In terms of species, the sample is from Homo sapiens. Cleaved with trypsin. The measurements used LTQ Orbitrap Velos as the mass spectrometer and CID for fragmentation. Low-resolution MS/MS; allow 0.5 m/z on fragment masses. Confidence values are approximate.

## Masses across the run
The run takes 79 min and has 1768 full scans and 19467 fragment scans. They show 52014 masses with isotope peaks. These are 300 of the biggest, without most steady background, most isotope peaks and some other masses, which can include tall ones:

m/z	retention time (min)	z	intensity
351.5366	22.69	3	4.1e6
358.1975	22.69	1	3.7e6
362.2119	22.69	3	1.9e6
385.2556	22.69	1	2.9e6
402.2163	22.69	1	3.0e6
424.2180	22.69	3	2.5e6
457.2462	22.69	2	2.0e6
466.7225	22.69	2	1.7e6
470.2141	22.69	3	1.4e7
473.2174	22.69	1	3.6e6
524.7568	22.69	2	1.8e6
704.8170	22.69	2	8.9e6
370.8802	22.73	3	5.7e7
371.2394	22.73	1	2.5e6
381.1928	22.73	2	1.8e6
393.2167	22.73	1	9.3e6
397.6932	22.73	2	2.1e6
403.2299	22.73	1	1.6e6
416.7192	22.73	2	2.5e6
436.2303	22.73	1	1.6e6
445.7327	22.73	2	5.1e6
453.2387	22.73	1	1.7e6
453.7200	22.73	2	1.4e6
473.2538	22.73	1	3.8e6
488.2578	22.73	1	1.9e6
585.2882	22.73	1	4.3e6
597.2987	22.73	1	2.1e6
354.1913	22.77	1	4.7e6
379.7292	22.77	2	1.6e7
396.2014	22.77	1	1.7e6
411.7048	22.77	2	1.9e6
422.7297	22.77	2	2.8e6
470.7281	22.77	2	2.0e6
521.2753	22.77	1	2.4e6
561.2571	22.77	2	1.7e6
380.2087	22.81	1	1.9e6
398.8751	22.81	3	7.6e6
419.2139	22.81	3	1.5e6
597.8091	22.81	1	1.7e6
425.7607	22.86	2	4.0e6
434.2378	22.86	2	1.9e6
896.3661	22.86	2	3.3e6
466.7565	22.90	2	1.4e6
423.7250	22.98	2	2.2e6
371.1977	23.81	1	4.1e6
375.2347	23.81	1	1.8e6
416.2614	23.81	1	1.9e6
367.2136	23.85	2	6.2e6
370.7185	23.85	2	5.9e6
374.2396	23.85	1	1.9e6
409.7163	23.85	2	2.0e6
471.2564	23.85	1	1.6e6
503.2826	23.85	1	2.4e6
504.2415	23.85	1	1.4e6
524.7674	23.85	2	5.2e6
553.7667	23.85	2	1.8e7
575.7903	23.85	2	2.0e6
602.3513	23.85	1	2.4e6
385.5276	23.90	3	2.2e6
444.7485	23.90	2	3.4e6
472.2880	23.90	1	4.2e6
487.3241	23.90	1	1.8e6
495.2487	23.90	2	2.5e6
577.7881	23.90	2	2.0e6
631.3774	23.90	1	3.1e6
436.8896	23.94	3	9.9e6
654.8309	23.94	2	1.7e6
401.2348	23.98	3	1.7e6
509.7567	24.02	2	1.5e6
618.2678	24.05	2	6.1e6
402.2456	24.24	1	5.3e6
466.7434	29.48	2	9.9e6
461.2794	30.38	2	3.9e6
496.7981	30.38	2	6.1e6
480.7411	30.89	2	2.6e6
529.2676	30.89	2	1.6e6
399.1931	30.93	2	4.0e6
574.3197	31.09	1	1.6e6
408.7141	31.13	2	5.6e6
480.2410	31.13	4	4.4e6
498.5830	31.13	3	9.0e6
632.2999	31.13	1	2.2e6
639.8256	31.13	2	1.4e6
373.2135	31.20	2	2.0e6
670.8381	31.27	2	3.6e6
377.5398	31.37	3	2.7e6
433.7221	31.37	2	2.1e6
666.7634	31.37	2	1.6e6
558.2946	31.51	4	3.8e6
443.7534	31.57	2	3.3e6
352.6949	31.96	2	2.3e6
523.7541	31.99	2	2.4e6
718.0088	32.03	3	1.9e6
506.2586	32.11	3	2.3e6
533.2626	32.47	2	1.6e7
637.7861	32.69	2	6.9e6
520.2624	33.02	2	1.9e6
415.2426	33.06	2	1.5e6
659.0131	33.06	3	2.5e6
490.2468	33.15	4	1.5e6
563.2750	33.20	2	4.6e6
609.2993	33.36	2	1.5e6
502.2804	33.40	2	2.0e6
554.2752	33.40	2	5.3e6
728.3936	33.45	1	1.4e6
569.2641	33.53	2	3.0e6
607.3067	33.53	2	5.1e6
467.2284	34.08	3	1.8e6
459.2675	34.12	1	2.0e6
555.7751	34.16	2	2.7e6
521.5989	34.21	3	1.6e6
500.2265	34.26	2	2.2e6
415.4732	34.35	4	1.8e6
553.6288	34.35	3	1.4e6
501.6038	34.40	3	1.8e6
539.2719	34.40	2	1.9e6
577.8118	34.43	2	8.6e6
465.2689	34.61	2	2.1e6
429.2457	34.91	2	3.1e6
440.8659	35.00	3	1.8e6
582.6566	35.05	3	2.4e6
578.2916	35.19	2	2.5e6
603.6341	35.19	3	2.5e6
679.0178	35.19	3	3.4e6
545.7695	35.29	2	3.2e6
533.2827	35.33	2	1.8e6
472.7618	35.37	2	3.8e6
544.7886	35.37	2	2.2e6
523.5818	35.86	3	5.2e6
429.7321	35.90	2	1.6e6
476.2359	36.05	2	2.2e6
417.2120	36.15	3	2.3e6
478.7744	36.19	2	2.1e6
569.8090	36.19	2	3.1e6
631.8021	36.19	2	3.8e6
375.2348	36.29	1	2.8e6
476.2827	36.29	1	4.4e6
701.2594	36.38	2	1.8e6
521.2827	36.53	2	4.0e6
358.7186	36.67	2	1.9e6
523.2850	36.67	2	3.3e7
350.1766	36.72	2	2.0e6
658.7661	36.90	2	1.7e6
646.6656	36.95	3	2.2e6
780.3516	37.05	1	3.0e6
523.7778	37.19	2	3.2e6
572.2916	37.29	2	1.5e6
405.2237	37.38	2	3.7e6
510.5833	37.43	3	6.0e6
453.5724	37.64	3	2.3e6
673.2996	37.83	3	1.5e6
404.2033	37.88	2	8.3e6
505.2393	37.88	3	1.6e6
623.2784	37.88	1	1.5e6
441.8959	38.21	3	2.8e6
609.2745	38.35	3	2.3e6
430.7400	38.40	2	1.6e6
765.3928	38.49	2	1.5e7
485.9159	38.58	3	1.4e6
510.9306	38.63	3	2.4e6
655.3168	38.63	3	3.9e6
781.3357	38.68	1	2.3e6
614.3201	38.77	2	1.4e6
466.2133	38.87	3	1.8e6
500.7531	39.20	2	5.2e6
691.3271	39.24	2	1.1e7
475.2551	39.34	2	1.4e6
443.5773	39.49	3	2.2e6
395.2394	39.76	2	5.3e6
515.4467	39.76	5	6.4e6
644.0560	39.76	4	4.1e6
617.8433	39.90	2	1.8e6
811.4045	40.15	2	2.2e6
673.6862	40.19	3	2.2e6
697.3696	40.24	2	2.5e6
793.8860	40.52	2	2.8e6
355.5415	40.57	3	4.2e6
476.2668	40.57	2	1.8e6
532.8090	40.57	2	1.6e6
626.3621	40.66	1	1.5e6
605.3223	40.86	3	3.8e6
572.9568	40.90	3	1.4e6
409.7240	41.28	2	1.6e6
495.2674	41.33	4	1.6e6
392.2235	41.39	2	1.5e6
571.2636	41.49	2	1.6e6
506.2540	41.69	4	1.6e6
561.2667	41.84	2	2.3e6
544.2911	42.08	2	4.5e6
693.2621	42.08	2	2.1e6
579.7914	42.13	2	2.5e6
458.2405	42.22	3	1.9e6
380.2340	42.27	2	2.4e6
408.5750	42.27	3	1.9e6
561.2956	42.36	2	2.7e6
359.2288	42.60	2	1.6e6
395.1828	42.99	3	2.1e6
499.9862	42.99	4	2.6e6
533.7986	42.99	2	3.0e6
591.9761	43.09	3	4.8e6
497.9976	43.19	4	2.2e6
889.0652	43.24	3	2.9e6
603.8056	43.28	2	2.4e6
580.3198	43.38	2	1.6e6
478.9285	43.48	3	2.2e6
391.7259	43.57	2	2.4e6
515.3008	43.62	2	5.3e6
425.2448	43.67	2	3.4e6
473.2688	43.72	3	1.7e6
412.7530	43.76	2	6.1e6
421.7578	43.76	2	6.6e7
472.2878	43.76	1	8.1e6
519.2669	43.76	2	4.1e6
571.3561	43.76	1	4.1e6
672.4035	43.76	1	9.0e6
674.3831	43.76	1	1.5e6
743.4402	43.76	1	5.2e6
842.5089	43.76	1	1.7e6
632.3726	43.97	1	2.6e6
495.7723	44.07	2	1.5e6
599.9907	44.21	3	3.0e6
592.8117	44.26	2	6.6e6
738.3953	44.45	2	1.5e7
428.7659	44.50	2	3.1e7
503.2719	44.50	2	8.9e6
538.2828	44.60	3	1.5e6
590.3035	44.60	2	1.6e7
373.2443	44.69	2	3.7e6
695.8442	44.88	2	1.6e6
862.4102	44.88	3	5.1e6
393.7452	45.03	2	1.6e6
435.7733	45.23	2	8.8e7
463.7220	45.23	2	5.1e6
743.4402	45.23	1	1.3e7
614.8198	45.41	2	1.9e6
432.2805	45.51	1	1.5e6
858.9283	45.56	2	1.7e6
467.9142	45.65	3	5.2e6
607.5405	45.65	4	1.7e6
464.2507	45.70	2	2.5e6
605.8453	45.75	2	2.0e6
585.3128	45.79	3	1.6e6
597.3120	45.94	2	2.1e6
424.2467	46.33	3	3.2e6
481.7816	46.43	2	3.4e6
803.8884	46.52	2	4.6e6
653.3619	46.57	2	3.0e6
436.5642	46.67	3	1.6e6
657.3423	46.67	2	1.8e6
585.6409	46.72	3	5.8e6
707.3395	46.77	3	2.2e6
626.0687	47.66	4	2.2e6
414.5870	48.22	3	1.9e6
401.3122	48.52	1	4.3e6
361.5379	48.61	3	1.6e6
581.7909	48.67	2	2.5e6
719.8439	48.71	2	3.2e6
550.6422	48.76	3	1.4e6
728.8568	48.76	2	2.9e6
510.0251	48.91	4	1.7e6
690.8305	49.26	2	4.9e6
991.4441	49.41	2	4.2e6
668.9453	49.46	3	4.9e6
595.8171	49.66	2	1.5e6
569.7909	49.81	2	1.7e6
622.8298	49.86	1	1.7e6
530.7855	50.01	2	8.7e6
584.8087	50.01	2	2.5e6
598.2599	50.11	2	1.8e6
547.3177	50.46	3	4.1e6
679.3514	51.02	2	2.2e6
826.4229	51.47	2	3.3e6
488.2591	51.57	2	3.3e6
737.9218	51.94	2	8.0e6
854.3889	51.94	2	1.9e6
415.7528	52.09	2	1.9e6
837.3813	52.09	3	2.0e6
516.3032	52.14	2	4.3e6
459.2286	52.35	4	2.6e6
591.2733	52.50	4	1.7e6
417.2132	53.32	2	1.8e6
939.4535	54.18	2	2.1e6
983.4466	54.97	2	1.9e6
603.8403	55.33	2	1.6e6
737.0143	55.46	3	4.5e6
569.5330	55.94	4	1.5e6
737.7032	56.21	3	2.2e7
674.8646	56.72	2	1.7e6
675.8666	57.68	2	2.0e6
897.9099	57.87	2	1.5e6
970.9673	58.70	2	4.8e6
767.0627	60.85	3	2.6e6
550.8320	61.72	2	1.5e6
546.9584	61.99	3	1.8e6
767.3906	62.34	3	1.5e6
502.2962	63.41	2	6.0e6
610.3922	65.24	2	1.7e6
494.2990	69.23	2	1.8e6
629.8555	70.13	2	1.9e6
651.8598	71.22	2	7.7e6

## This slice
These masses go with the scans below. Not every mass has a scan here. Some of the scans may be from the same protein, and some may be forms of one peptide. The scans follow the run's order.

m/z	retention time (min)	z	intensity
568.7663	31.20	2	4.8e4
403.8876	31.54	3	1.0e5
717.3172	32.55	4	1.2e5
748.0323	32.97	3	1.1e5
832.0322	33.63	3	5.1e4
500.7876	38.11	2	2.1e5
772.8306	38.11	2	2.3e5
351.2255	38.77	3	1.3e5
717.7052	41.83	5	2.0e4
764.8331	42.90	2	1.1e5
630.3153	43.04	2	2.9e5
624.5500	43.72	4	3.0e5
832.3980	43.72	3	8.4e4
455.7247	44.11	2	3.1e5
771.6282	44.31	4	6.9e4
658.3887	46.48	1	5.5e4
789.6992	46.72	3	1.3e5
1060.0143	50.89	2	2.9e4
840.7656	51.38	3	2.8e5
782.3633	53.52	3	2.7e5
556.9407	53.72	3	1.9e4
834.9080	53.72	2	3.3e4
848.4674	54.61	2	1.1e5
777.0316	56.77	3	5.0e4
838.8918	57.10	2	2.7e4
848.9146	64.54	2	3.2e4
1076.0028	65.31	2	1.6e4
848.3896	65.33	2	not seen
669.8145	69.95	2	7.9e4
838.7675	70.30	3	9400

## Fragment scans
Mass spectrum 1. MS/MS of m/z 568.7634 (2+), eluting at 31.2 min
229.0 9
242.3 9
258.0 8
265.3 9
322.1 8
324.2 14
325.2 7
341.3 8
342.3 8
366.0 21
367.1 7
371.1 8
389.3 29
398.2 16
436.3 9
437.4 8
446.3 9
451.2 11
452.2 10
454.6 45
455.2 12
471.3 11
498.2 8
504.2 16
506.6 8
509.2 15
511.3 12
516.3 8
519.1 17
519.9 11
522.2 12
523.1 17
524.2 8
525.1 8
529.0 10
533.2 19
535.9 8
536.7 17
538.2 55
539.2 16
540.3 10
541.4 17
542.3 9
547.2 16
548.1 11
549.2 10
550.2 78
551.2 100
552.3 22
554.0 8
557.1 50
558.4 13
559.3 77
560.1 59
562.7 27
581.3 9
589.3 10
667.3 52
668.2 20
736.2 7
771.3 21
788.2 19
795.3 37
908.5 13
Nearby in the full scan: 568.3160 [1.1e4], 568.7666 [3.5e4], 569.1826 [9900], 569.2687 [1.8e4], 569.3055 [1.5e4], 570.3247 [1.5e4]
Peptide: EVLQESEM[+15.9949]R
Confidence: 0.99
Identified fragments: 322.1 [y2]; 451.2 [y3]; 538.2 [y4]; 667.3 [y5]; 795.3 [y6]; 398.2 [y6^2]; 908.5 [y7]; 454.6 [y7^2]; 504.2 [y8^2]; 229.0 [b2]; 324.2 [b3-H2O]; 581.3 [b5-H2O]; 559.3 [precursor-H2O^2]; 539.2 [y4+i]; 668.2 [y5+i]

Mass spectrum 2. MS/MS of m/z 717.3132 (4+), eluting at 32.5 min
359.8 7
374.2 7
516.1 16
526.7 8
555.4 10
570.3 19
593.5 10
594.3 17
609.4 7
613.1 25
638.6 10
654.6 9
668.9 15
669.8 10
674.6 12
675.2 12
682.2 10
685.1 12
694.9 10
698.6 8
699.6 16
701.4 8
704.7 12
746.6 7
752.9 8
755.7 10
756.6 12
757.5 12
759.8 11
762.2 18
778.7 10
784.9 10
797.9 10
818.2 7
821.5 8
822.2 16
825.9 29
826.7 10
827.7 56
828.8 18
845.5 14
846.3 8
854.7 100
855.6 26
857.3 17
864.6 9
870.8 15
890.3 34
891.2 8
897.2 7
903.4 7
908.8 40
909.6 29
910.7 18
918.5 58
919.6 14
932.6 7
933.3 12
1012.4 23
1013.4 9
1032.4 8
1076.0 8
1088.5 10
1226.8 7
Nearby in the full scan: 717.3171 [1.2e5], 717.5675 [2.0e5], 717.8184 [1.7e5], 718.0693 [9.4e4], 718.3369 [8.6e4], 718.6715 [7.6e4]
Peptide: AADEESLEGEGAGGADAAEESSGTKRDEK
Confidence: 0.99
Identified fragments: 675.2 [y5]; 762.2 [y14^2]; 797.9 [y15^2]; 825.9 [y16^2]; 854.7 [y17^2]; 570.3 [y17^3]; 890.3 [y18^2]; 918.5 [y19^2]; 1076.0 [y22^2]; 827.7 [y25^3]; 908.8 [y27^3]; 932.6 [y28^3]; 516.1 [b5]; 1088.5 [b11]; 374.2 [y3-NH3]; 845.5 [b8 or y17-H2O^2]

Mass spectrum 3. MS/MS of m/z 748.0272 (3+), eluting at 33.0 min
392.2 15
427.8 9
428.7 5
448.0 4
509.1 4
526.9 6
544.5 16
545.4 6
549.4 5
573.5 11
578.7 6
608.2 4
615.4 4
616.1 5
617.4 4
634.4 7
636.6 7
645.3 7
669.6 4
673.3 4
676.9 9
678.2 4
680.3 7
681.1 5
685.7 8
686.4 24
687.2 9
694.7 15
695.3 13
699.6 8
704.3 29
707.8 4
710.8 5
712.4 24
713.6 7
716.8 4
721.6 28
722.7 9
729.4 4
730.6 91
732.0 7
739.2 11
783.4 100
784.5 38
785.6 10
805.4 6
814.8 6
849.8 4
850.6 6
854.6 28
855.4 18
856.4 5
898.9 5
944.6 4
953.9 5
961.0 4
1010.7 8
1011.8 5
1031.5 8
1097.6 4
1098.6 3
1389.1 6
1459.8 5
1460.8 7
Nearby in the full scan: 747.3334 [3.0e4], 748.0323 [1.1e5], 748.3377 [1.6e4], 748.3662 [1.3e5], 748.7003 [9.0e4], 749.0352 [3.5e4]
Peptide: GKGAEGGGSSSGNVSGVAPAAPAGGSR
Confidence: 0.90
Identified fragments: 544.5 [y6]; 615.4 [y7]; 783.4 [y9]; 392.2 [y9^2]; 854.6 [y10]; 427.8 [y10^2]; 1010.7 [y12]; 1097.6 [y13]; 549.4 [y13^2]; 573.5 [b14^2]; 694.7 [b17^2]; 1459.8 [b18]; 730.6 [b18^2]; 669.6 [y8-NH3]; 721.6 [b18-H2O^2]; 545.4 [y6+i]; 784.5 [y9+i]; 1011.8 [y12+i]; 1098.6 [y13+i]

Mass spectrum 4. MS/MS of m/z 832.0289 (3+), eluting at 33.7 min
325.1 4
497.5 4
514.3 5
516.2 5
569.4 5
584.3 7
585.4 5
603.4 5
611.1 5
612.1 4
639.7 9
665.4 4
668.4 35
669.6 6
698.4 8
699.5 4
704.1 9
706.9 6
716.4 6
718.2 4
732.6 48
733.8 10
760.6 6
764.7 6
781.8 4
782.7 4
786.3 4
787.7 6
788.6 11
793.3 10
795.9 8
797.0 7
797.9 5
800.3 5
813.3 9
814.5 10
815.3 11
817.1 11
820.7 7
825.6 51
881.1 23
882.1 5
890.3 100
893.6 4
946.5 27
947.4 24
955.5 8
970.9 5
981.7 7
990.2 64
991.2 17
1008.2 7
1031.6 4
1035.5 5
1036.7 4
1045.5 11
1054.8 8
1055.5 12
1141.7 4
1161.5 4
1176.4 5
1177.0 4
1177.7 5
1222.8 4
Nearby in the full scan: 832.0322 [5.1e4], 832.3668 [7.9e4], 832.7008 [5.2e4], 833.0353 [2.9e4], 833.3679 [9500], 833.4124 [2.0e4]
Against scan 2, this peptide measures about 372.16 Da lighter. The peaks in common include scan 2's b5. Shifted by that mass, divided by the ion's charge: scan 2's b11 to 716.4 (b7 here), y16^2 to 639.7 (y13^2 here), y17^2 to 668.4 (y14^2 here), y18^2 to 704.1 (y15^2 here), y19^2 to 732.6 (y16^2 here).
Peptide: AADEESLEGEGAGGADAAEESSGTKR
Confidence: 0.99
Identified fragments: 893.6 [y8]; 1035.5 [y10]; 639.7 [y13^2]; 668.4 [y14^2]; 704.1 [y15^2]; 732.6 [y16^2]; 825.6 [y18^2]; 890.3 [y19^2]; 990.2 [y21^2]; 516.2 [b5]; 603.4 [b6]; 716.4 [b7]; 1031.6 [b10]; 881.1 [y19-H2O^2]; 1045.5 [y22-H2O^2]; 946.5 [y20^2 or y9-H2O]; 1036.7 [y10+i]

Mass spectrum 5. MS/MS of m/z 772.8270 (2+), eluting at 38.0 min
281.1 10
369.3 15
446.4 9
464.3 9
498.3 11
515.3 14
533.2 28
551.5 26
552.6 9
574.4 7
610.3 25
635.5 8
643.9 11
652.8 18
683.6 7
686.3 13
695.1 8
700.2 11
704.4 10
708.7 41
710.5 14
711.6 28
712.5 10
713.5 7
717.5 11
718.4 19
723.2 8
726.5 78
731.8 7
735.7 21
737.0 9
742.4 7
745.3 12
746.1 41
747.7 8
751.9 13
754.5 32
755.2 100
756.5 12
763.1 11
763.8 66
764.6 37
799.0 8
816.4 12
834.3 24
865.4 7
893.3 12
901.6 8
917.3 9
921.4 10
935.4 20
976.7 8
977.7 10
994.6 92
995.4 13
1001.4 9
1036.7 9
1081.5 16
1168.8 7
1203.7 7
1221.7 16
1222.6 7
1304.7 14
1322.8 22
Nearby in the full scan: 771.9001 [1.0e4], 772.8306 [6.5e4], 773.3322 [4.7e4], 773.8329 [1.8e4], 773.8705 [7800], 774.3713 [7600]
Peptide: AGM[+15.9949]TSSPDATTGQTFG
Confidence: 0.99
Identified fragments: 610.3 [y6]; 711.6 [y7]; 994.6 [y10]; 1081.5 [y11]; 1168.8 [y12]; 464.3 [b5]; 551.5 [b6]; 834.3 [b9]; 935.4 [b10]; 1036.7 [b11]; 1221.7 [b13]; 1322.8 [b14]; 446.4 [b5-H2O]; 745.3 [b8-H2O]; 816.4 [b9-H2O]; 1203.7 [b13-H2O]; 1304.7 [b14-H2O]; 763.8 [precursor-H2O^2]; 552.6 [b6+i]; 712.5 [y7+i]; 995.4 [y10+i]; 1222.6 [b13+i]

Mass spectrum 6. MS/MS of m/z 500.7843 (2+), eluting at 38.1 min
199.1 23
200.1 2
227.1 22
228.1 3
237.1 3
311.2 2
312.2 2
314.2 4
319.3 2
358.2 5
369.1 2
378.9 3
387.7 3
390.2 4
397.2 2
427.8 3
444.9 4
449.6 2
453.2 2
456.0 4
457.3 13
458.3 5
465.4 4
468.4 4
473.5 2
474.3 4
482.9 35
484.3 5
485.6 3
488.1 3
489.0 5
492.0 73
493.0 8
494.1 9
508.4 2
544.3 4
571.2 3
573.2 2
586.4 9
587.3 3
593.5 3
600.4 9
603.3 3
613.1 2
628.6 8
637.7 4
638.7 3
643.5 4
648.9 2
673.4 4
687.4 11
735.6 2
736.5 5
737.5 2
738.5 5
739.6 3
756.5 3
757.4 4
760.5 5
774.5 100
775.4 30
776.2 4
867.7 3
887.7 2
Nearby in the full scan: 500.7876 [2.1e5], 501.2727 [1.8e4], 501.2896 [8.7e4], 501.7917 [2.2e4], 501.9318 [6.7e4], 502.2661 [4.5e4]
Peptide: LISTEVNPK
Confidence: 0.99
Identified fragments: 358.2 [y3]; 457.3 [y4]; 586.4 [y5]; 687.4 [y6]; 774.5 [y7]; 314.2 [b3]; 544.3 [b5]; 643.5 [b6]; 756.5 [y7-H2O]; 397.2 [b4-H2O]; 199.1 [a2]; 227.1 [b2 or y2-NH3]; 492.0 [precursor-H2O^2]; 458.3 [y4+i]; 587.3 [y5+i]; 775.4 [y7+i]

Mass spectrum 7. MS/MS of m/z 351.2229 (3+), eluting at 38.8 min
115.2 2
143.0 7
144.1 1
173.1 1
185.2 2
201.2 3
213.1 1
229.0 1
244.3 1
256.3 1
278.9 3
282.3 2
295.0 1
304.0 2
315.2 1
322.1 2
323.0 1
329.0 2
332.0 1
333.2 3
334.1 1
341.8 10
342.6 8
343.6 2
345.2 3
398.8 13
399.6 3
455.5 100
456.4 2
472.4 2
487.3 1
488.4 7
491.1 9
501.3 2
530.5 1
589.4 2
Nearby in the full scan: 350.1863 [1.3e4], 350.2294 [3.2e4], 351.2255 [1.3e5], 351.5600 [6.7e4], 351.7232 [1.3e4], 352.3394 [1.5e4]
Peptide: AALSRPIVPK
Confidence: 0.99
Identified fragments: 398.8 [y7^2]; 455.5 [y8^2]; 491.1 [y9^2]; 115.2 [a2]

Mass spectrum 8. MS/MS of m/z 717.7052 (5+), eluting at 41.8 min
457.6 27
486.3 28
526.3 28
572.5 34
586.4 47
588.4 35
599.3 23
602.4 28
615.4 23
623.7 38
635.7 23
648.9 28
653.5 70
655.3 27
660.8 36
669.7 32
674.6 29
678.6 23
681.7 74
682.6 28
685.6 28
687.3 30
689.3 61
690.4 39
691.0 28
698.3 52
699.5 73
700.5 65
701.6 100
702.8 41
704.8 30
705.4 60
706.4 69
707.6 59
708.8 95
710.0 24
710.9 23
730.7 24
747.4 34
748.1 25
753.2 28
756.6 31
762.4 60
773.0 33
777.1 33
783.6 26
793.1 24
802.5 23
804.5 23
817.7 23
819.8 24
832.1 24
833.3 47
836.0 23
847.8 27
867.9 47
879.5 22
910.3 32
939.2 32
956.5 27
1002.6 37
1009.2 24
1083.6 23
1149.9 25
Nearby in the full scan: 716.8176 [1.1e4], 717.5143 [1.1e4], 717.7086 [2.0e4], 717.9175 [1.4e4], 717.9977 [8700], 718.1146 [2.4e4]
Peptide: Q[+0.9840]QDMISHDELM[+15.9949]VHEETVKNDEEQMETHER
Confidence: 0.10
Competing matches: QQDMISHDELM[+15.9949]VHEETVKN[+0.9840]DEEQMETHER, probability 0.05; QQ[+0.9840]DMISHDELM[+15.9949]VHEETVKNDEEQMETHER, probability 0.05; QQDMISHDELM[+15.9949]VHEETVKNDEEQMETHER with an M+1 precursor, probability 0.05
Identified fragments, taking the likeliest candidate: 802.5 [y6]; 1002.6 [y16^2]; 956.5 [b8]; 486.3 [b4-H2O]; 599.3 [b5-H2O]

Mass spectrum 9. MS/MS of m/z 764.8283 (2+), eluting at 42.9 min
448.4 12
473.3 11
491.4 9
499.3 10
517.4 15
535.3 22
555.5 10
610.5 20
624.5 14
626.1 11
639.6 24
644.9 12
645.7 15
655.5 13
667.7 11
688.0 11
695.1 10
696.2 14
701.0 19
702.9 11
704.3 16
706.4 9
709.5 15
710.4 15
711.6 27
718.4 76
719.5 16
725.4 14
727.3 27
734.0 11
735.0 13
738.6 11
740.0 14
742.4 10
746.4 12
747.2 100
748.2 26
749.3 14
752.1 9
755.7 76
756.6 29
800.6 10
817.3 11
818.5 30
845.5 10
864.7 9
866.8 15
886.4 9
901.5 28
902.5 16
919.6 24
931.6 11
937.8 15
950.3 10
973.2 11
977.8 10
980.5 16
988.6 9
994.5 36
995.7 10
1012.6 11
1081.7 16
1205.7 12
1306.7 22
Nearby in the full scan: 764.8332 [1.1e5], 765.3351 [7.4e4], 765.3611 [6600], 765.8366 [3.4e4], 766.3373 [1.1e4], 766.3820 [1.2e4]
Relative to scan 5, the neutral mass is about 16.00 Da lighter. The peaks in common include that scan's y6, y7, y10 and y11. Moved by the same mass: that scan's b5 to 448.4, b6 to 535.3, b9 to 818.5, b10 to 919.6, b13 to 1205.7.
Peptide: AGMTSSPDATTGQTFG
Confidence: 0.90
Identified fragments: 610.5 [y6]; 711.6 [y7]; 994.5 [y10]; 1081.7 [y11]; 448.4 [b5]; 535.3 [b6]; 818.5 [b9]; 919.6 [b10]; 1205.7 [b13]; 1306.7 [b14]; 491.4 [y5-H2O]; 517.4 [b6-H2O]; 800.6 [b9-H2O]; 901.5 [b10-H2O]; 755.7 [precursor-H2O^2]; 902.5 [b10-H2O+i]; 995.7 [y10+i]

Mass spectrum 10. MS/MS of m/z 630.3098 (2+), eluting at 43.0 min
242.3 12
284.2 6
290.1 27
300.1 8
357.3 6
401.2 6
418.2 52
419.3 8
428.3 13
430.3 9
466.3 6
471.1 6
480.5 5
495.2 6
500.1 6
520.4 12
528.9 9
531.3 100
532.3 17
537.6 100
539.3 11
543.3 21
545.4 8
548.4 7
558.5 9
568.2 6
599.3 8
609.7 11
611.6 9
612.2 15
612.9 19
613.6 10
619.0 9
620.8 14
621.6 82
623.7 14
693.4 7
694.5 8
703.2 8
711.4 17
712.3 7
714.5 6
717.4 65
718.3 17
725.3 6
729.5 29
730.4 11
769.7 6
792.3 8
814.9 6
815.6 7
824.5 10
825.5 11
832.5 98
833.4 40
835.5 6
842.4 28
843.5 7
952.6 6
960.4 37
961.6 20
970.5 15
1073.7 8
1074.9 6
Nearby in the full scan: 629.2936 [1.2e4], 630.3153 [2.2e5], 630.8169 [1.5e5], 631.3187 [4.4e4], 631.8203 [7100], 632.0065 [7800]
Peptide: GELQDSVLQDR
Confidence: 0.99
Identified fragments: 290.1 [y2]; 418.2 [y3]; 531.3 [y4]; 717.4 [y6]; 832.5 [y7]; 960.4 [y8]; 537.6 [y9^2]; 300.1 [b3]; 428.3 [b4]; 543.3 [b5]; 842.4 [b8]; 970.5 [b9]; 401.2 [y3-NH3]; 612.2 [b6-H2O]; 711.4 [b7-H2O]; 824.5 [b8-H2O]; 825.5 [b8-NH3]; 952.6 [b9-H2O]; 621.6 [precursor-H2O^2]; 419.3 [y3+i]; 532.3 [y4+i]; 718.3 [y6+i]; 833.4 [y7+i]; 843.5 [b8+i]; 961.6 [y8+i]

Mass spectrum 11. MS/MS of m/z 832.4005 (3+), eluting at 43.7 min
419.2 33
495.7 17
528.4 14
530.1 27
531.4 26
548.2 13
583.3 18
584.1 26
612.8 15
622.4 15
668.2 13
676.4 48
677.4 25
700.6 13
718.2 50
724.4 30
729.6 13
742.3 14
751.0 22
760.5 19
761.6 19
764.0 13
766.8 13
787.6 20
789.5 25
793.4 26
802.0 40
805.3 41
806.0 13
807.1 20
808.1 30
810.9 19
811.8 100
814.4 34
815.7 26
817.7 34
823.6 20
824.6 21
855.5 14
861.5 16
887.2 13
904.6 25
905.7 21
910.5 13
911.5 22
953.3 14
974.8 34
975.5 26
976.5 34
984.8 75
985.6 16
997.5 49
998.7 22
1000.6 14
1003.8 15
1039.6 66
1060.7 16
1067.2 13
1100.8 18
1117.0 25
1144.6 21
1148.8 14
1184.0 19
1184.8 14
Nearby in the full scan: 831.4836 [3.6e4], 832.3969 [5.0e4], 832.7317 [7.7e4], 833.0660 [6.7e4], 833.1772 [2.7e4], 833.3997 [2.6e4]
Peptide: KAEAQPVHQAYQM[+15.9949]SSFEQPFR
Confidence: 0.90
Identified fragments: 419.2 [y3]; 676.4 [y5]; 823.6 [y6]; 910.5 [y7]; 997.5 [y8]; 1144.6 [y9]; 718.2 [y11^2]; 817.7 [y13^2]; 984.8 [y16^2]; 1148.8 [y19^2]; 1184.0 [y20^2]; 528.4 [b5]; 724.4 [b7]; 861.5 [b8]; 1060.7 [b10]; 793.4 [b14^2]; 974.8 [b17^2]; 677.4 [y5+i]

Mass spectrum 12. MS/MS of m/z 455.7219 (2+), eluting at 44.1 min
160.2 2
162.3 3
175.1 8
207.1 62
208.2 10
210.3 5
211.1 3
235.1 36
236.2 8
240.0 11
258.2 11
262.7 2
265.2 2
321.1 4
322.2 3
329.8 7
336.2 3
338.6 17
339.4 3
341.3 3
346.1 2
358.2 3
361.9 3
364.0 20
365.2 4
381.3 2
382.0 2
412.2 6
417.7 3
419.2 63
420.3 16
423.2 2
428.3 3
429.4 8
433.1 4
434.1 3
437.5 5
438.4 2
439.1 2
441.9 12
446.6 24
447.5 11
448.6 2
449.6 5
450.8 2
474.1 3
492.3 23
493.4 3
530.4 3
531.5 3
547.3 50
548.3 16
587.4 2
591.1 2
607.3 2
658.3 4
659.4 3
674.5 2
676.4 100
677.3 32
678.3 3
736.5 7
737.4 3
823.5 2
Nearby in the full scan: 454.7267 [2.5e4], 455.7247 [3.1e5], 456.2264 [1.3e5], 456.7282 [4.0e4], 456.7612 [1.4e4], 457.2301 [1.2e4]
Compared with scan 11, the neutral mass is about 1584.75 Da lighter. The peaks in common include that scan's y3, y5 and y6.
Peptide: SFEQPFR
Confidence: 0.99
Identified fragments: 175.1 [y1]; 419.2 [y3]; 547.3 [y4]; 676.4 [y5]; 338.6 [y5^2]; 823.5 [y6]; 412.2 [y6^2]; 235.1 [b2]; 364.0 [b3]; 492.3 [b4]; 658.3 [y5-H2O]; 346.1 [b3-H2O]; 207.1 [a2]; 336.2 [a3]; 446.6 [precursor-H2O^2]; 365.2 [b3+i]; 420.3 [y3+i]; 493.4 [b4+i]; 548.3 [y4+i]; 677.3 [y5+i]

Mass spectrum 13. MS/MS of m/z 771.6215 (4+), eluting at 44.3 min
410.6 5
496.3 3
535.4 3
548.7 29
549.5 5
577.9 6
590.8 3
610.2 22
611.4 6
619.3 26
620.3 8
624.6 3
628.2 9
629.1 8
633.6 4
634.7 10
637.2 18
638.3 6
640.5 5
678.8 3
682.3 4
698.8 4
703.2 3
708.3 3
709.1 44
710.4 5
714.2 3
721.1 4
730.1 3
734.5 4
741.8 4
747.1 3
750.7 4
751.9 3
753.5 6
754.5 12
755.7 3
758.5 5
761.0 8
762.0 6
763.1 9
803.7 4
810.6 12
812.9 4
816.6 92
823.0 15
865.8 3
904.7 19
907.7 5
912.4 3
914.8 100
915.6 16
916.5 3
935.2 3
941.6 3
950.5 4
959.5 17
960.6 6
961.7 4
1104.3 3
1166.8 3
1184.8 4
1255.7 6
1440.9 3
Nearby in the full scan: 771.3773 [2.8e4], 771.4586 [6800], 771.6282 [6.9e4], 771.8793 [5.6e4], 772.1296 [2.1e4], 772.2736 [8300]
Peptide: AGADGPPAPPGAPQAPSPPQGSPQDQ[+0.9840]HHFLR
Confidence: 0.35
Competing matches: AGADGPPAPPGAPQAPSPPQGSPQ[+0.9840]DQHHFLR, probability 0.35; AGADGPPAPPGAPQAPSPPQ[+0.9840]GSPQDQHHFLR, probability 0.15
Identified fragments, taking the likeliest candidate: 823.0 [y14^2]; 914.8 [y16^2]; 950.5 [y17^2]; 816.6 [y23^3]; 637.2 [b8]; 734.5 [b9]; 959.5 [b12]; 1255.7 [b15]; 810.6 [y23-H2O^3]; 619.3 [b8-H2O or b15-H2O^2]; 628.2 [b15^2 or y17-H2O^3]; 709.1 [y19^3 or y5]; 638.3 [b8+i]; 960.6 [b12+i]

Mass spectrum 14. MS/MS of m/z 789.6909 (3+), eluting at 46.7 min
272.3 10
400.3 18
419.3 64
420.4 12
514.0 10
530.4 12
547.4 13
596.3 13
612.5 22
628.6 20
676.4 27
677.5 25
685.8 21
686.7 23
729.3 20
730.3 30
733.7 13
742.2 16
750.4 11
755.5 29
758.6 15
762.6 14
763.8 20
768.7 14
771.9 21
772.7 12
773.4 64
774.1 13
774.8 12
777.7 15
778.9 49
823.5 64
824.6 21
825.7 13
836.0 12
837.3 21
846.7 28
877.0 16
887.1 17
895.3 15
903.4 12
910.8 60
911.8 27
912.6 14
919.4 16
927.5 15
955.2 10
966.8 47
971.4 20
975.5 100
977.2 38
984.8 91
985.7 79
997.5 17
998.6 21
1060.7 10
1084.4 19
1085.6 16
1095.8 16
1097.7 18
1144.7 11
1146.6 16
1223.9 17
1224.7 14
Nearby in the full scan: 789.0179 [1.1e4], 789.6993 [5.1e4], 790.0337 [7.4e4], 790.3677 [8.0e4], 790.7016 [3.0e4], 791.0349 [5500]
Compared with scan 11, this peptide measures about 128.13 Da lighter. Recurring here: scan 11's y3, y5, y6, y8, y9 and y16^2. Shifted by that mass, divided by the ion's charge: scan 11's b5 to 400.3 (b4 here), b7 to 596.3 (b6 here), b14^2 to 729.3 (b13^2 here), y19^2 to 1084.4 (y18^2 here).
Peptide: AEAQPVHQAYQM[+15.9949]SSFEQPFR
Confidence: 0.99
Identified fragments: 419.3 [y3]; 547.4 [y4]; 676.4 [y5]; 823.5 [y6]; 997.5 [y8]; 1144.7 [y9]; 984.8 [y16^2]; 1084.4 [y18^2]; 272.3 [b3]; 400.3 [b4]; 596.3 [b6]; 612.5 [b11^2]; 685.8 [b12^2]; 729.3 [b13^2]; 846.7 [b15^2]; 910.8 [b16^2 or y7]; 420.4 [y3+i]; 824.6 [y6+i]

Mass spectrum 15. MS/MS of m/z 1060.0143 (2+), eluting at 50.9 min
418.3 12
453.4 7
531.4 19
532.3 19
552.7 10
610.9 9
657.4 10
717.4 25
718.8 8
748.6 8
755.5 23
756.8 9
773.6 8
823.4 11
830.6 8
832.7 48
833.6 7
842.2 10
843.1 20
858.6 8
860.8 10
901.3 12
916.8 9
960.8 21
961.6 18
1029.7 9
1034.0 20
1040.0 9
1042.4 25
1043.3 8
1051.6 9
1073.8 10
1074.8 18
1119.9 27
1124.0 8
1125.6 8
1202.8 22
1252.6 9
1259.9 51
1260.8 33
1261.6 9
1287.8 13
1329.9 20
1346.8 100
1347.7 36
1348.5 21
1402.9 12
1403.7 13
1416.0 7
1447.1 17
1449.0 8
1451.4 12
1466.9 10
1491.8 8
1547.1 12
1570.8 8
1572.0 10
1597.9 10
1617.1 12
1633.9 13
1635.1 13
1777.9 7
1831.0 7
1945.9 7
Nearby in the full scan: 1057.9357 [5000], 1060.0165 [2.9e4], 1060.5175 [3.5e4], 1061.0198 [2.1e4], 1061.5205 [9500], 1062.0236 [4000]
Relative to scan 10, this peptide measures about 859.41 Da heavier. Recurring here: scan 10's y3, y4, y6, y7 and y8. Shifted by that mass: that scan's b4 to 1287.8 (b14 here), b5 to 1402.9 (b15 here).
Peptide: GGVSGQSTVSGELQDSVLQDR
Confidence: 0.99
Identified fragments: 418.3 [y3]; 531.4 [y4]; 717.4 [y6]; 832.7 [y7]; 960.8 [y8]; 1073.8 [y9]; 1202.8 [y10]; 1259.9 [y11]; 1346.8 [y12]; 1547.1 [y14]; 1633.9 [y15]; 773.6 [b9]; 860.8 [b10]; 1287.8 [b14]; 1402.9 [b15]; 901.3 [y17-H2O^2]; 657.4 [b8-NH3]; 755.5 [b9-H2O]; 1029.7 [b12-NH3]; 1570.8 [b17-H2O]; 1572.0 [b17-NH3]; 833.6 [y7+i]; 1260.8 [y11+i]; 1347.7 [y12+i]; 1635.1 [y15+i]

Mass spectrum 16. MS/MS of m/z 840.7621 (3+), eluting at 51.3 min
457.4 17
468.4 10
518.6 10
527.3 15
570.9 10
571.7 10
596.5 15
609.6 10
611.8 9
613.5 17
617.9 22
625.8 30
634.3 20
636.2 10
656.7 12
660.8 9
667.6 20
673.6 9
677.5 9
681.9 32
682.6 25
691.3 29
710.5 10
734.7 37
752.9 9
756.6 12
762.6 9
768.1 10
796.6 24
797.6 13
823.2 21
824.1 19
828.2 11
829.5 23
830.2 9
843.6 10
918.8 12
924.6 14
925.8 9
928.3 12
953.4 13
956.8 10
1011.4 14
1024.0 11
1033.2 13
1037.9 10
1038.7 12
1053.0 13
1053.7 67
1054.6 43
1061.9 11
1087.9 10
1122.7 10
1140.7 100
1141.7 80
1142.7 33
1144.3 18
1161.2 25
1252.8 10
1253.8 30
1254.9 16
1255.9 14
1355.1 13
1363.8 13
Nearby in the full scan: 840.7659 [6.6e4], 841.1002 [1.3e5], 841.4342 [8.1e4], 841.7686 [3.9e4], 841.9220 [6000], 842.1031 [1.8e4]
Peptide: SLKQPLEQNQTISPLSTYEESK
Confidence: 0.99
Identified fragments: 756.6 [y6]; 843.6 [y7]; 1053.7 [y9]; 1140.7 [y10]; 570.9 [y10^2]; 1253.8 [y11]; 457.4 [b4]; 667.6 [b6]; 796.6 [b7]; 924.6 [b8]; 1038.7 [b9]; 691.3 [b12^2]; 734.7 [b13^2]; 1144.3 [b20^2]; 1122.7 [y10-H2O]; 797.6 [b7+i]; 925.8 [b8+i]; 1054.6 [y9+i]; 1141.7 [y10+i]; 1254.9 [y11+i]

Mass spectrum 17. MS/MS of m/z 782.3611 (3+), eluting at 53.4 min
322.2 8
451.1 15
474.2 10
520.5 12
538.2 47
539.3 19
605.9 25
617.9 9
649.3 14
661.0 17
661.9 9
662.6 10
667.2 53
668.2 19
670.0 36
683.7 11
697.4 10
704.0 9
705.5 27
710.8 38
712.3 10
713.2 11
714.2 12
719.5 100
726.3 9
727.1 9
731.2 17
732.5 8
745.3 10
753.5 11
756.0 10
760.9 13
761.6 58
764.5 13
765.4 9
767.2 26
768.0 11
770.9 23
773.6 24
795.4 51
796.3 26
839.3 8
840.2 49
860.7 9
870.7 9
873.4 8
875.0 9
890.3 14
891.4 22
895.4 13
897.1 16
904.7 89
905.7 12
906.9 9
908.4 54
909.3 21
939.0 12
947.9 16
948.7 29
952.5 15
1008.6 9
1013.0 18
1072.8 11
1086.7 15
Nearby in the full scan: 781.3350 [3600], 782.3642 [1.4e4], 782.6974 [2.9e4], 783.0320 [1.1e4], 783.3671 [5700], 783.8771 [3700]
Against scan 1, the neutral mass is about 1208.55 Da heavier. The peaks in common include that scan's y2, y4, y5, y6 and y7.
Peptide: SM[+15.9949]PHQEILAADEVLQESEM[+15.9949]R
Confidence: 0.99
Identified fragments: 322.2 [y2]; 538.2 [y4]; 667.2 [y5]; 795.4 [y6]; 908.4 [y7]; 697.4 [y12^2]; 875.0 [y15^2]; 726.3 [b6]; 839.3 [b7]; 952.5 [b8]; 670.0 [b12^2]; 719.5 [b13^2]; 840.2 [b15^2]; 904.7 [b16^2]; 947.9 [b17^2]; 891.4 [y7-NH3]; 451.1 [y3 or b4-H2O]; 939.0 [y16^2 or b17-H2O^2]; 539.3 [y4+i]; 668.2 [y5+i]; 796.3 [y6+i]; 909.3 [y7+i]

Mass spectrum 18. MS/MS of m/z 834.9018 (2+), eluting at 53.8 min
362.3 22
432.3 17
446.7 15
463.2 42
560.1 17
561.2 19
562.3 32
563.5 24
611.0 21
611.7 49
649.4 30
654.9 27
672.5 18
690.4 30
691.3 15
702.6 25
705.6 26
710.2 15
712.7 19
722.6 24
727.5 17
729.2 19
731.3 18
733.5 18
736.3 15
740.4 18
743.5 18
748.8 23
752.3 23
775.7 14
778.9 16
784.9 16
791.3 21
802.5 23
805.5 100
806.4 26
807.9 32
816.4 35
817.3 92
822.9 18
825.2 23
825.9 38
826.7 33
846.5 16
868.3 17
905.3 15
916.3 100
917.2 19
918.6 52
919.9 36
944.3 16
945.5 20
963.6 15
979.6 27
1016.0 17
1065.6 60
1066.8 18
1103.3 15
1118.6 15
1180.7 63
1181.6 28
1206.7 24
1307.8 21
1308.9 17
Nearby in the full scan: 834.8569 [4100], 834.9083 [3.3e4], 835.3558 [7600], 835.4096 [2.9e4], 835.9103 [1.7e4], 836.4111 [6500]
Peptide: ATSTQDFLDQVTSQK
Confidence: 0.99
Identified fragments: 362.3 [y3]; 463.2 [y4]; 562.3 [y5]; 690.4 [y6]; 805.5 [y7]; 918.6 [y8]; 1065.6 [y9]; 1180.7 [y10]; 654.9 [y11^2]; 705.6 [y12^2]; 979.6 [b9]; 1206.7 [b11]; 1307.8 [b12]; 672.5 [y6-H2O]; 846.5 [b8-H2O]; 825.9 [precursor-H2O^2]; 691.3 [y6+i]; 806.4 [y7+i]; 1066.8 [y9+i]; 1181.6 [y10+i]

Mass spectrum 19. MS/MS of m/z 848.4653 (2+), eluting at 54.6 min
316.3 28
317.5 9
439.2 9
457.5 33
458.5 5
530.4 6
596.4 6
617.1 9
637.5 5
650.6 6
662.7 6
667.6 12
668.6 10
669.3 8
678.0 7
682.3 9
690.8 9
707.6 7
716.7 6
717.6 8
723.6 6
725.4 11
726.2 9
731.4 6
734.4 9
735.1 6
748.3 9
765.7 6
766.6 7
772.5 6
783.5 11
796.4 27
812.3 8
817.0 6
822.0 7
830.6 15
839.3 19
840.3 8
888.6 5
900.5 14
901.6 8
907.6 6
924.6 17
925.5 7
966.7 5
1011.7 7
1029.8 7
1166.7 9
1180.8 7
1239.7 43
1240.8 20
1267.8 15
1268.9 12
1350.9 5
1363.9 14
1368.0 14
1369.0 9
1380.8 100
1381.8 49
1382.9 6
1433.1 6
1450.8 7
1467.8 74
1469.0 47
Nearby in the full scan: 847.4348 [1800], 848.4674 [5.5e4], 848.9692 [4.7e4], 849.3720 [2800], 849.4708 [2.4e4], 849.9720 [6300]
Compared with scan 16, the neutral mass is about 824.35 Da lighter. Shared peaks include that scan's b4, b6, b7 and b8. Shifted by that mass: that scan's y10 to 316.3 (y3 here).
Peptide: SLKQPLEQNQTISPL
Confidence: 0.99
Identified fragments: 316.3 [y3]; 530.4 [y5]; 772.5 [y7]; 900.5 [y8]; 1239.7 [y11]; 748.3 [y13^2]; 457.5 [b4]; 667.6 [b6]; 796.4 [b7]; 924.6 [b8]; 1166.7 [b10]; 1267.8 [b11]; 1380.8 [b12]; 1467.8 [b13]; 1011.7 [y9-H2O]; 439.2 [b4-H2O]; 650.6 [b6-NH3]; 907.6 [b8-NH3]; 1450.8 [b13-NH3]; 839.3 [precursor-H2O^2]; 458.5 [b4+i]; 901.6 [y8+i]; 925.5 [b8+i]; 1240.8 [y11+i]; 1268.9 [b11+i]; 1381.8 [b12+i]; 1469.0 [b13+i]

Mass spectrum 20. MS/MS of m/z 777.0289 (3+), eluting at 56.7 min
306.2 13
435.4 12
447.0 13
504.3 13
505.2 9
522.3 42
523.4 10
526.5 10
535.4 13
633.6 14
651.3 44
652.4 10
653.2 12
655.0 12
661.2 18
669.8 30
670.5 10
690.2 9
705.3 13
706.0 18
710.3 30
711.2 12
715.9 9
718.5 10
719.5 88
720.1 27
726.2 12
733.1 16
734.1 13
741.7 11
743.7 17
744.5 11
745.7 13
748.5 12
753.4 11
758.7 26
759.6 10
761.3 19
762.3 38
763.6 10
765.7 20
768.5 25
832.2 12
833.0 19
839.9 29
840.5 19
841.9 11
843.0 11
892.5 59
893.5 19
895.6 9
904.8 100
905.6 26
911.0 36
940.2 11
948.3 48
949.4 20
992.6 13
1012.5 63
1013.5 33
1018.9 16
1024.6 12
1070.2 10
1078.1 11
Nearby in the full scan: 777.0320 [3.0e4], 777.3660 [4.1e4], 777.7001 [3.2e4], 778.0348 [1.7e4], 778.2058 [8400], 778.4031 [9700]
Relative to scan 17, the neutral mass is about 16.00 Da lighter. Shared peaks include scan 17's b6, b12^2, b13^2, b15^2, b16^2 and b17^2. Shifted by that mass: scan 17's y2 to 306.2, y4 to 522.3, y5 to 651.3, y7 to 892.5.
Peptide: SM[+15.9949]PHQEILAADEVLQESEMR
Confidence: 0.90
Identified fragments: 306.2 [y2]; 435.4 [y3]; 522.3 [y4]; 651.3 [y5]; 892.5 [y7]; 726.2 [b6]; 669.8 [b12^2]; 719.5 [b13^2]; 839.9 [b15^2]; 904.8 [b16^2]; 948.3 [b17^2]; 1012.5 [b18^2]; 1078.1 [b19^2]; 504.3 [y4-H2O]; 523.4 [y4+i]; 652.4 [y5+i]; 893.5 [y7+i]

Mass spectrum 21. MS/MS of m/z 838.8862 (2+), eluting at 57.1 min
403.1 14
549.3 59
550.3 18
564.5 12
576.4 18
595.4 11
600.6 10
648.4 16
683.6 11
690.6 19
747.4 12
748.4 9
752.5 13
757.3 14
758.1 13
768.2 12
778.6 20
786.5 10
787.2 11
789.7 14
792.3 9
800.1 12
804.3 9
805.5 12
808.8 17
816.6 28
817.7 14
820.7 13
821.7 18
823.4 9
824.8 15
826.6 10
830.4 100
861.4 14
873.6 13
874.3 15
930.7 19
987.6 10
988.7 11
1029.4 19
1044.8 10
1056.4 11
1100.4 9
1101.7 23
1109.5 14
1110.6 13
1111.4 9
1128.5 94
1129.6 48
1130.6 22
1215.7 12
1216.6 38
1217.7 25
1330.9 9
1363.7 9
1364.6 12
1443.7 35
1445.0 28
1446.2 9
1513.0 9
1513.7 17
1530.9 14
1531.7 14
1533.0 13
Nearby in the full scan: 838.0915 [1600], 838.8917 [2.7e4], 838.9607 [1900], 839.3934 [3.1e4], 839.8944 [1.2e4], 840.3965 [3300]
Peptide: EALFDGGGGGPAVSDLSQ
Confidence: 0.99
Identified fragments: 549.3 [y5]; 648.4 [y6]; 816.6 [y8]; 873.6 [y9]; 930.7 [y10]; 987.6 [y11]; 1044.8 [y12]; 1101.7 [y13]; 1216.6 [y14]; 1363.7 [y15]; 576.4 [b5]; 690.6 [b7]; 747.4 [b8]; 804.3 [b9]; 861.4 [b10]; 1029.4 [b12]; 1128.5 [b13]; 1215.7 [b14]; 1443.7 [b16]; 1530.9 [b17]; 786.5 [b9-H2O]; 830.4 [precursor-H2O^2]; 550.3 [y5+i]; 817.7 [y8+i]; 1129.6 [b13+i]; 1217.7 [y14+i]; 1531.7 [b17+i]

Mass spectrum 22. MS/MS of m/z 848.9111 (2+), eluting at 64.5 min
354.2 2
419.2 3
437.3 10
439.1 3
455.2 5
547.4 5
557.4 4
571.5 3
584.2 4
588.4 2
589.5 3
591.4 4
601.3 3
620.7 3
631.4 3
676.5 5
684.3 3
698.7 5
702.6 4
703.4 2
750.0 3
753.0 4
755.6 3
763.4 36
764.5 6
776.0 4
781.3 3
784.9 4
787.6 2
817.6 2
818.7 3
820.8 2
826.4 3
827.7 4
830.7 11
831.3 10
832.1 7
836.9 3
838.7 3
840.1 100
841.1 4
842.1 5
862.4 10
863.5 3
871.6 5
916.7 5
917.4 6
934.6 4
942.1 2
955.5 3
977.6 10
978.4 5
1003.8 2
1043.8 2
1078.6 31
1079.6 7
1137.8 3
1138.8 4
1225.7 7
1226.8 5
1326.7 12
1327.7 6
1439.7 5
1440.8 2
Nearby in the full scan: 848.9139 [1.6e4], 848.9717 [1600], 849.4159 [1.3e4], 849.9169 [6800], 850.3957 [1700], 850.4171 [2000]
Peptide: QEITFTDVSEQLMR
Confidence: 0.99
Identified fragments: 419.2 [y3]; 547.4 [y4]; 676.5 [y5]; 763.4 [y6]; 862.4 [y7]; 977.6 [y8]; 1078.6 [y9]; 1225.7 [y10]; 1326.7 [y11]; 1439.7 [y12]; 934.6 [b8]; 354.2 [b3-NH3]; 455.2 [b4-NH3]; 601.3 [b5-H2O]; 917.4 [b8-NH3]; 591.4 [a5]; 840.1 [precursor-H2O^2]; 764.5 [y6+i]; 863.5 [y7+i]; 1079.6 [y9+i]; 1226.8 [y10+i]; 1327.7 [y11+i]; 1440.8 [y12+i]

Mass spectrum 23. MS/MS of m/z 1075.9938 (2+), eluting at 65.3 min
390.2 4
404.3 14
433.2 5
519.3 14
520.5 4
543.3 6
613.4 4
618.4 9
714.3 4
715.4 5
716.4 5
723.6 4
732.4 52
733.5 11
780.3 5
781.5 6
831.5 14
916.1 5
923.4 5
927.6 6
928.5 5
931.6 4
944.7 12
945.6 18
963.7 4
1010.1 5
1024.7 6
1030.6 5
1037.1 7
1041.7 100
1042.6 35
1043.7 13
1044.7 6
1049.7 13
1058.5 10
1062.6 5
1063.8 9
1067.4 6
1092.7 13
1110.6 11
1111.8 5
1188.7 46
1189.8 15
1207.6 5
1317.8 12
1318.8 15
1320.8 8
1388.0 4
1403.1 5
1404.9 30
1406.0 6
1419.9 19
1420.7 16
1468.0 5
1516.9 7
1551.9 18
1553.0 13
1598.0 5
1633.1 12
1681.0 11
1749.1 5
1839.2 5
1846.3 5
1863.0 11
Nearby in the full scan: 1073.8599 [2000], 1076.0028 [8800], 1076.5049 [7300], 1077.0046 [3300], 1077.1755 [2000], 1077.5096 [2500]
Peptide: GPGTSAEFSEFPLVNVN[+0.9840]DNR
Confidence: 0.75
Competing matches: GPGTSAEFSEFPLVNVNDN[+0.9840]R, probability 0.20
Identified fragments, taking the likeliest candidate: 404.3 [y3]; 519.3 [y4]; 618.4 [y5]; 732.4 [y6]; 831.5 [y7]; 944.7 [y8]; 1041.7 [y9]; 1188.7 [y10]; 1317.8 [y11]; 1404.9 [y12]; 1551.9 [y13]; 1681.0 [y14]; 963.7 [b10]; 1110.6 [b11]; 1207.6 [b12]; 1320.8 [b13]; 1419.9 [b14]; 1633.1 [b16]; 1863.0 [b18]; 715.4 [y6-NH3]; 927.6 [y8-NH3]; 1024.7 [y9-NH3]; 945.6 [b10-H2O]; 1092.7 [b11-H2O]; 1516.9 [b15-NH3]; 1067.4 [precursor-H2O^2]; 520.5 [y4+i]; 733.5 [y6+i]; 1042.6 [y9+i]; 1111.8 [b11+i]; 1189.8 [y10+i]; 1406.0 [y12+i]; 1420.7 [b14+i]; 1553.0 [y13+i]

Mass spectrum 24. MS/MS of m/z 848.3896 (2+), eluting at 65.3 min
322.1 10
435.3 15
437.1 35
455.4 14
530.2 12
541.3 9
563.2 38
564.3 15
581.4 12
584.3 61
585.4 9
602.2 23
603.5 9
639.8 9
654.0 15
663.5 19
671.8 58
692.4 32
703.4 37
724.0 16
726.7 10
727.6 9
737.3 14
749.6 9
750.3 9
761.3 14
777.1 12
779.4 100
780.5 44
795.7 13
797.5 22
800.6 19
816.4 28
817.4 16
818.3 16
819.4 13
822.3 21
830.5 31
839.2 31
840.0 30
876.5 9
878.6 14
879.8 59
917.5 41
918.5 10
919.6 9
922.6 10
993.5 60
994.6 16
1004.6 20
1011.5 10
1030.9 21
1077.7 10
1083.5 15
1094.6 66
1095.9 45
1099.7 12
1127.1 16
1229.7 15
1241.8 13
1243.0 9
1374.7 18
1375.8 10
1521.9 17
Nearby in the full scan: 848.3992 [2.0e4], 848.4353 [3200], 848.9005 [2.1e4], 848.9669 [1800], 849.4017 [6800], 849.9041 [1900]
Peptide: [-17.0265]-QEITFTDVSEQLM[+15.9949]R
Confidence: 0.99
Identified fragments: 322.1 [y2]; 435.3 [y3]; 563.2 [y4]; 692.4 [y5]; 779.4 [y6]; 993.5 [y8]; 1094.6 [y9]; 671.8 [y11^2]; 455.4 [b4]; 602.2 [b5]; 703.4 [b6]; 917.5 [b8]; 1004.6 [b9]; 1374.7 [b12]; 584.3 [b5-H2O]; 839.2 [precursor-H2O^2]; 564.3 [y4+i]; 780.5 [y6+i]; 918.5 [b8+i]; 994.6 [y8+i]; 1375.8 [b12+i]

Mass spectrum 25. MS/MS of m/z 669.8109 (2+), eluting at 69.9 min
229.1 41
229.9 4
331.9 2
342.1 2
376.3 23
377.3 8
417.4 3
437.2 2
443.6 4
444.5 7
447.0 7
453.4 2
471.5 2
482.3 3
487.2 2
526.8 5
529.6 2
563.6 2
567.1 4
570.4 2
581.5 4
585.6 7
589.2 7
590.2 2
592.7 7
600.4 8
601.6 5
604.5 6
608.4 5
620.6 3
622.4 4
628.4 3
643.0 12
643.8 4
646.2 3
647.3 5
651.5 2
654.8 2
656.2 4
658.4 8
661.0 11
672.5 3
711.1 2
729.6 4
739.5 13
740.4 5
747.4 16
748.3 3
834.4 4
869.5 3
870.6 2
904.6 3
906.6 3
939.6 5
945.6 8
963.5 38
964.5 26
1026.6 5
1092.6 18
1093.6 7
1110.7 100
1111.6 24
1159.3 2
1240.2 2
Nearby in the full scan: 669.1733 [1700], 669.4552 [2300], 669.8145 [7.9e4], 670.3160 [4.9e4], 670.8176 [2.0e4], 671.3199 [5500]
Peptide: GPGTSAEFSEFPL
Confidence: 0.99
Identified fragments: 229.1 [y2]; 376.3 [y3]; 739.5 [y6]; 939.6 [y8]; 1026.6 [y9]; 471.5 [b6]; 600.4 [b7]; 747.4 [b8]; 834.4 [b9]; 963.5 [b10]; 1110.7 [b11]; 453.4 [b6-H2O]; 945.6 [b10-H2O]; 1092.6 [b11-H2O]; 661.0 [precursor-H2O^2]; 377.3 [y3+i]; 740.4 [y6+i]; 748.3 [b8+i]; 964.5 [b10+i]; 1093.6 [b11-H2O+i]; 1111.6 [b11+i]

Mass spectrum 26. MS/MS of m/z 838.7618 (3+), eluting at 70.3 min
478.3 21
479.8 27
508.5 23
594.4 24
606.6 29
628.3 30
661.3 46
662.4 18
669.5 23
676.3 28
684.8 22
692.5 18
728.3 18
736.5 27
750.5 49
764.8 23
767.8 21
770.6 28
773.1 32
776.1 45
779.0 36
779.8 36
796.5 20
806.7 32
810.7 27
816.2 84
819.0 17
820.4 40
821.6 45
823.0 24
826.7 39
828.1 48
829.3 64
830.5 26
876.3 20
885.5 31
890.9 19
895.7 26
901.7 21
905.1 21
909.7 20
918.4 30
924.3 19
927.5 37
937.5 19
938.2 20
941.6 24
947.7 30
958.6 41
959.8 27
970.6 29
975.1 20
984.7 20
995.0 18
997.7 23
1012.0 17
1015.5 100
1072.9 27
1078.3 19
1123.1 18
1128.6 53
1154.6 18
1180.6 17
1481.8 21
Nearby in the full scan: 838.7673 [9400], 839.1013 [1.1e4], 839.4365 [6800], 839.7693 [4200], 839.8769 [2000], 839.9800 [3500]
Peptide: M[+15.9949]LPTPIGTNSGTSLLGPSLLDGNSR
Confidence: 0.90
Identified fragments: 661.3 [y6]; 958.6 [y9]; 479.8 [y9^2]; 1015.5 [y10]; 508.5 [y10^2]; 1128.6 [y11]; 669.5 [b6]; 941.6 [b9]; 750.5 [b15^2]; 779.0 [b16^2]; 927.5 [b19^2]; 628.3 [b13-H2O^2]; 684.8 [b14-H2O^2]; 1481.8 [b15-H2O]; 975.1 [b20-H2O^2]; 662.4 [y6+i]; 959.8 [y9+i]

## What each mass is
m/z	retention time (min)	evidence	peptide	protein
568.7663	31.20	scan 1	EVLQESEM[+15.9949]R	ZNF148
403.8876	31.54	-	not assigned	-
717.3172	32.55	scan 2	AADEESLEGEGAGGADAAEESSGTKRDEK	CRAMP1
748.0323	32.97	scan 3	GKGAEGGGSSSGNVSGVAPAAPAGGSR	CRAMP1
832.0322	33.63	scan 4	AADEESLEGEGAGGADAAEESSGTKR	CRAMP1
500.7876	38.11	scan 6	LISTEVNPK	CRAMP1
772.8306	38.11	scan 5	AGM[+15.9949]TSSPDATTGQTFG	ZNF148
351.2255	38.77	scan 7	AALSRPIVPK	CRAMP1
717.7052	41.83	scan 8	Q[+0.9840]QDMISHDELM[+15.9949]VHEETVKNDEEQMETHER (only a guess)	ZNF148, if the peptide is right
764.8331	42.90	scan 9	AGMTSSPDATTGQTFG	ZNF148
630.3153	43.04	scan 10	GELQDSVLQDR	ZNF148
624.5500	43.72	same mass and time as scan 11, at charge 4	KAEAQPVHQAYQM[+15.9949]SSFEQPFR	ZNF148
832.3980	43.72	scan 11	KAEAQPVHQAYQM[+15.9949]SSFEQPFR	ZNF148
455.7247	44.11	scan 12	SFEQPFR	ZNF148
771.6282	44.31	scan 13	AGADGPPAPPGAPQAPSPPQGSPQDQ[+0.9840]HHFLR (uncertain)	CRAMP1
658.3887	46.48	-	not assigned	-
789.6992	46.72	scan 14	AEAQPVHQAYQM[+15.9949]SSFEQPFR	ZNF148
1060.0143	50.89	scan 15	GGVSGQSTVSGELQDSVLQDR	ZNF148
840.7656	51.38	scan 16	SLKQPLEQNQTISPLSTYEESK	ZNF148
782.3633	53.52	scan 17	SM[+15.9949]PHQEILAADEVLQESEM[+15.9949]R	ZNF148
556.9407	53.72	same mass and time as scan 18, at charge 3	ATSTQDFLDQVTSQK	ZNF148
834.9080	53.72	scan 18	ATSTQDFLDQVTSQK	ZNF148
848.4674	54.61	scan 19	SLKQPLEQNQTISPL	ZNF148
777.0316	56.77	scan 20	SM[+15.9949]PHQEILAADEVLQESEMR	ZNF148
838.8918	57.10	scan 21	EALFDGGGGGPAVSDLSQ	CRAMP1
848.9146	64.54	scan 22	QEITFTDVSEQLMR	ZNF148
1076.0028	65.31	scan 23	GPGTSAEFSEFPLVNVN[+0.9840]DNR (site uncertain)	ZNF148
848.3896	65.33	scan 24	[-17.0265]-QEITFTDVSEQLM[+15.9949]R	ZNF148
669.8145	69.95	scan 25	GPGTSAEFSEFPL	ZNF148
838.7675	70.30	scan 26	M[+15.9949]LPTPIGTNSGTSLLGPSLLDGNSR	CRAMP1

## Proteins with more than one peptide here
- Scans 1, 5, 9, 10, 11, 12, 14, 15, 16, 17, 18, 19, 20, 22, 23, 24 and 25: 14 peptides of Zinc finger protein 148 (ZNF148, Q9UQR1). These scans cover residues 30-70, 116-129, 400-421, 699-734 and 759-794 of its 794 residues. Scan 8 may belong here too.
- Scans 2, 3, 4, 6, 7, 13, 21 and 26: 8 peptides of Protein cramped-like (CRAMP1, Q96RY5). These scans cover residues 22-50, 54-84, 114-140, 736-744, 932-941, 1178-1202 and 1252-1269 of its 1269 residues.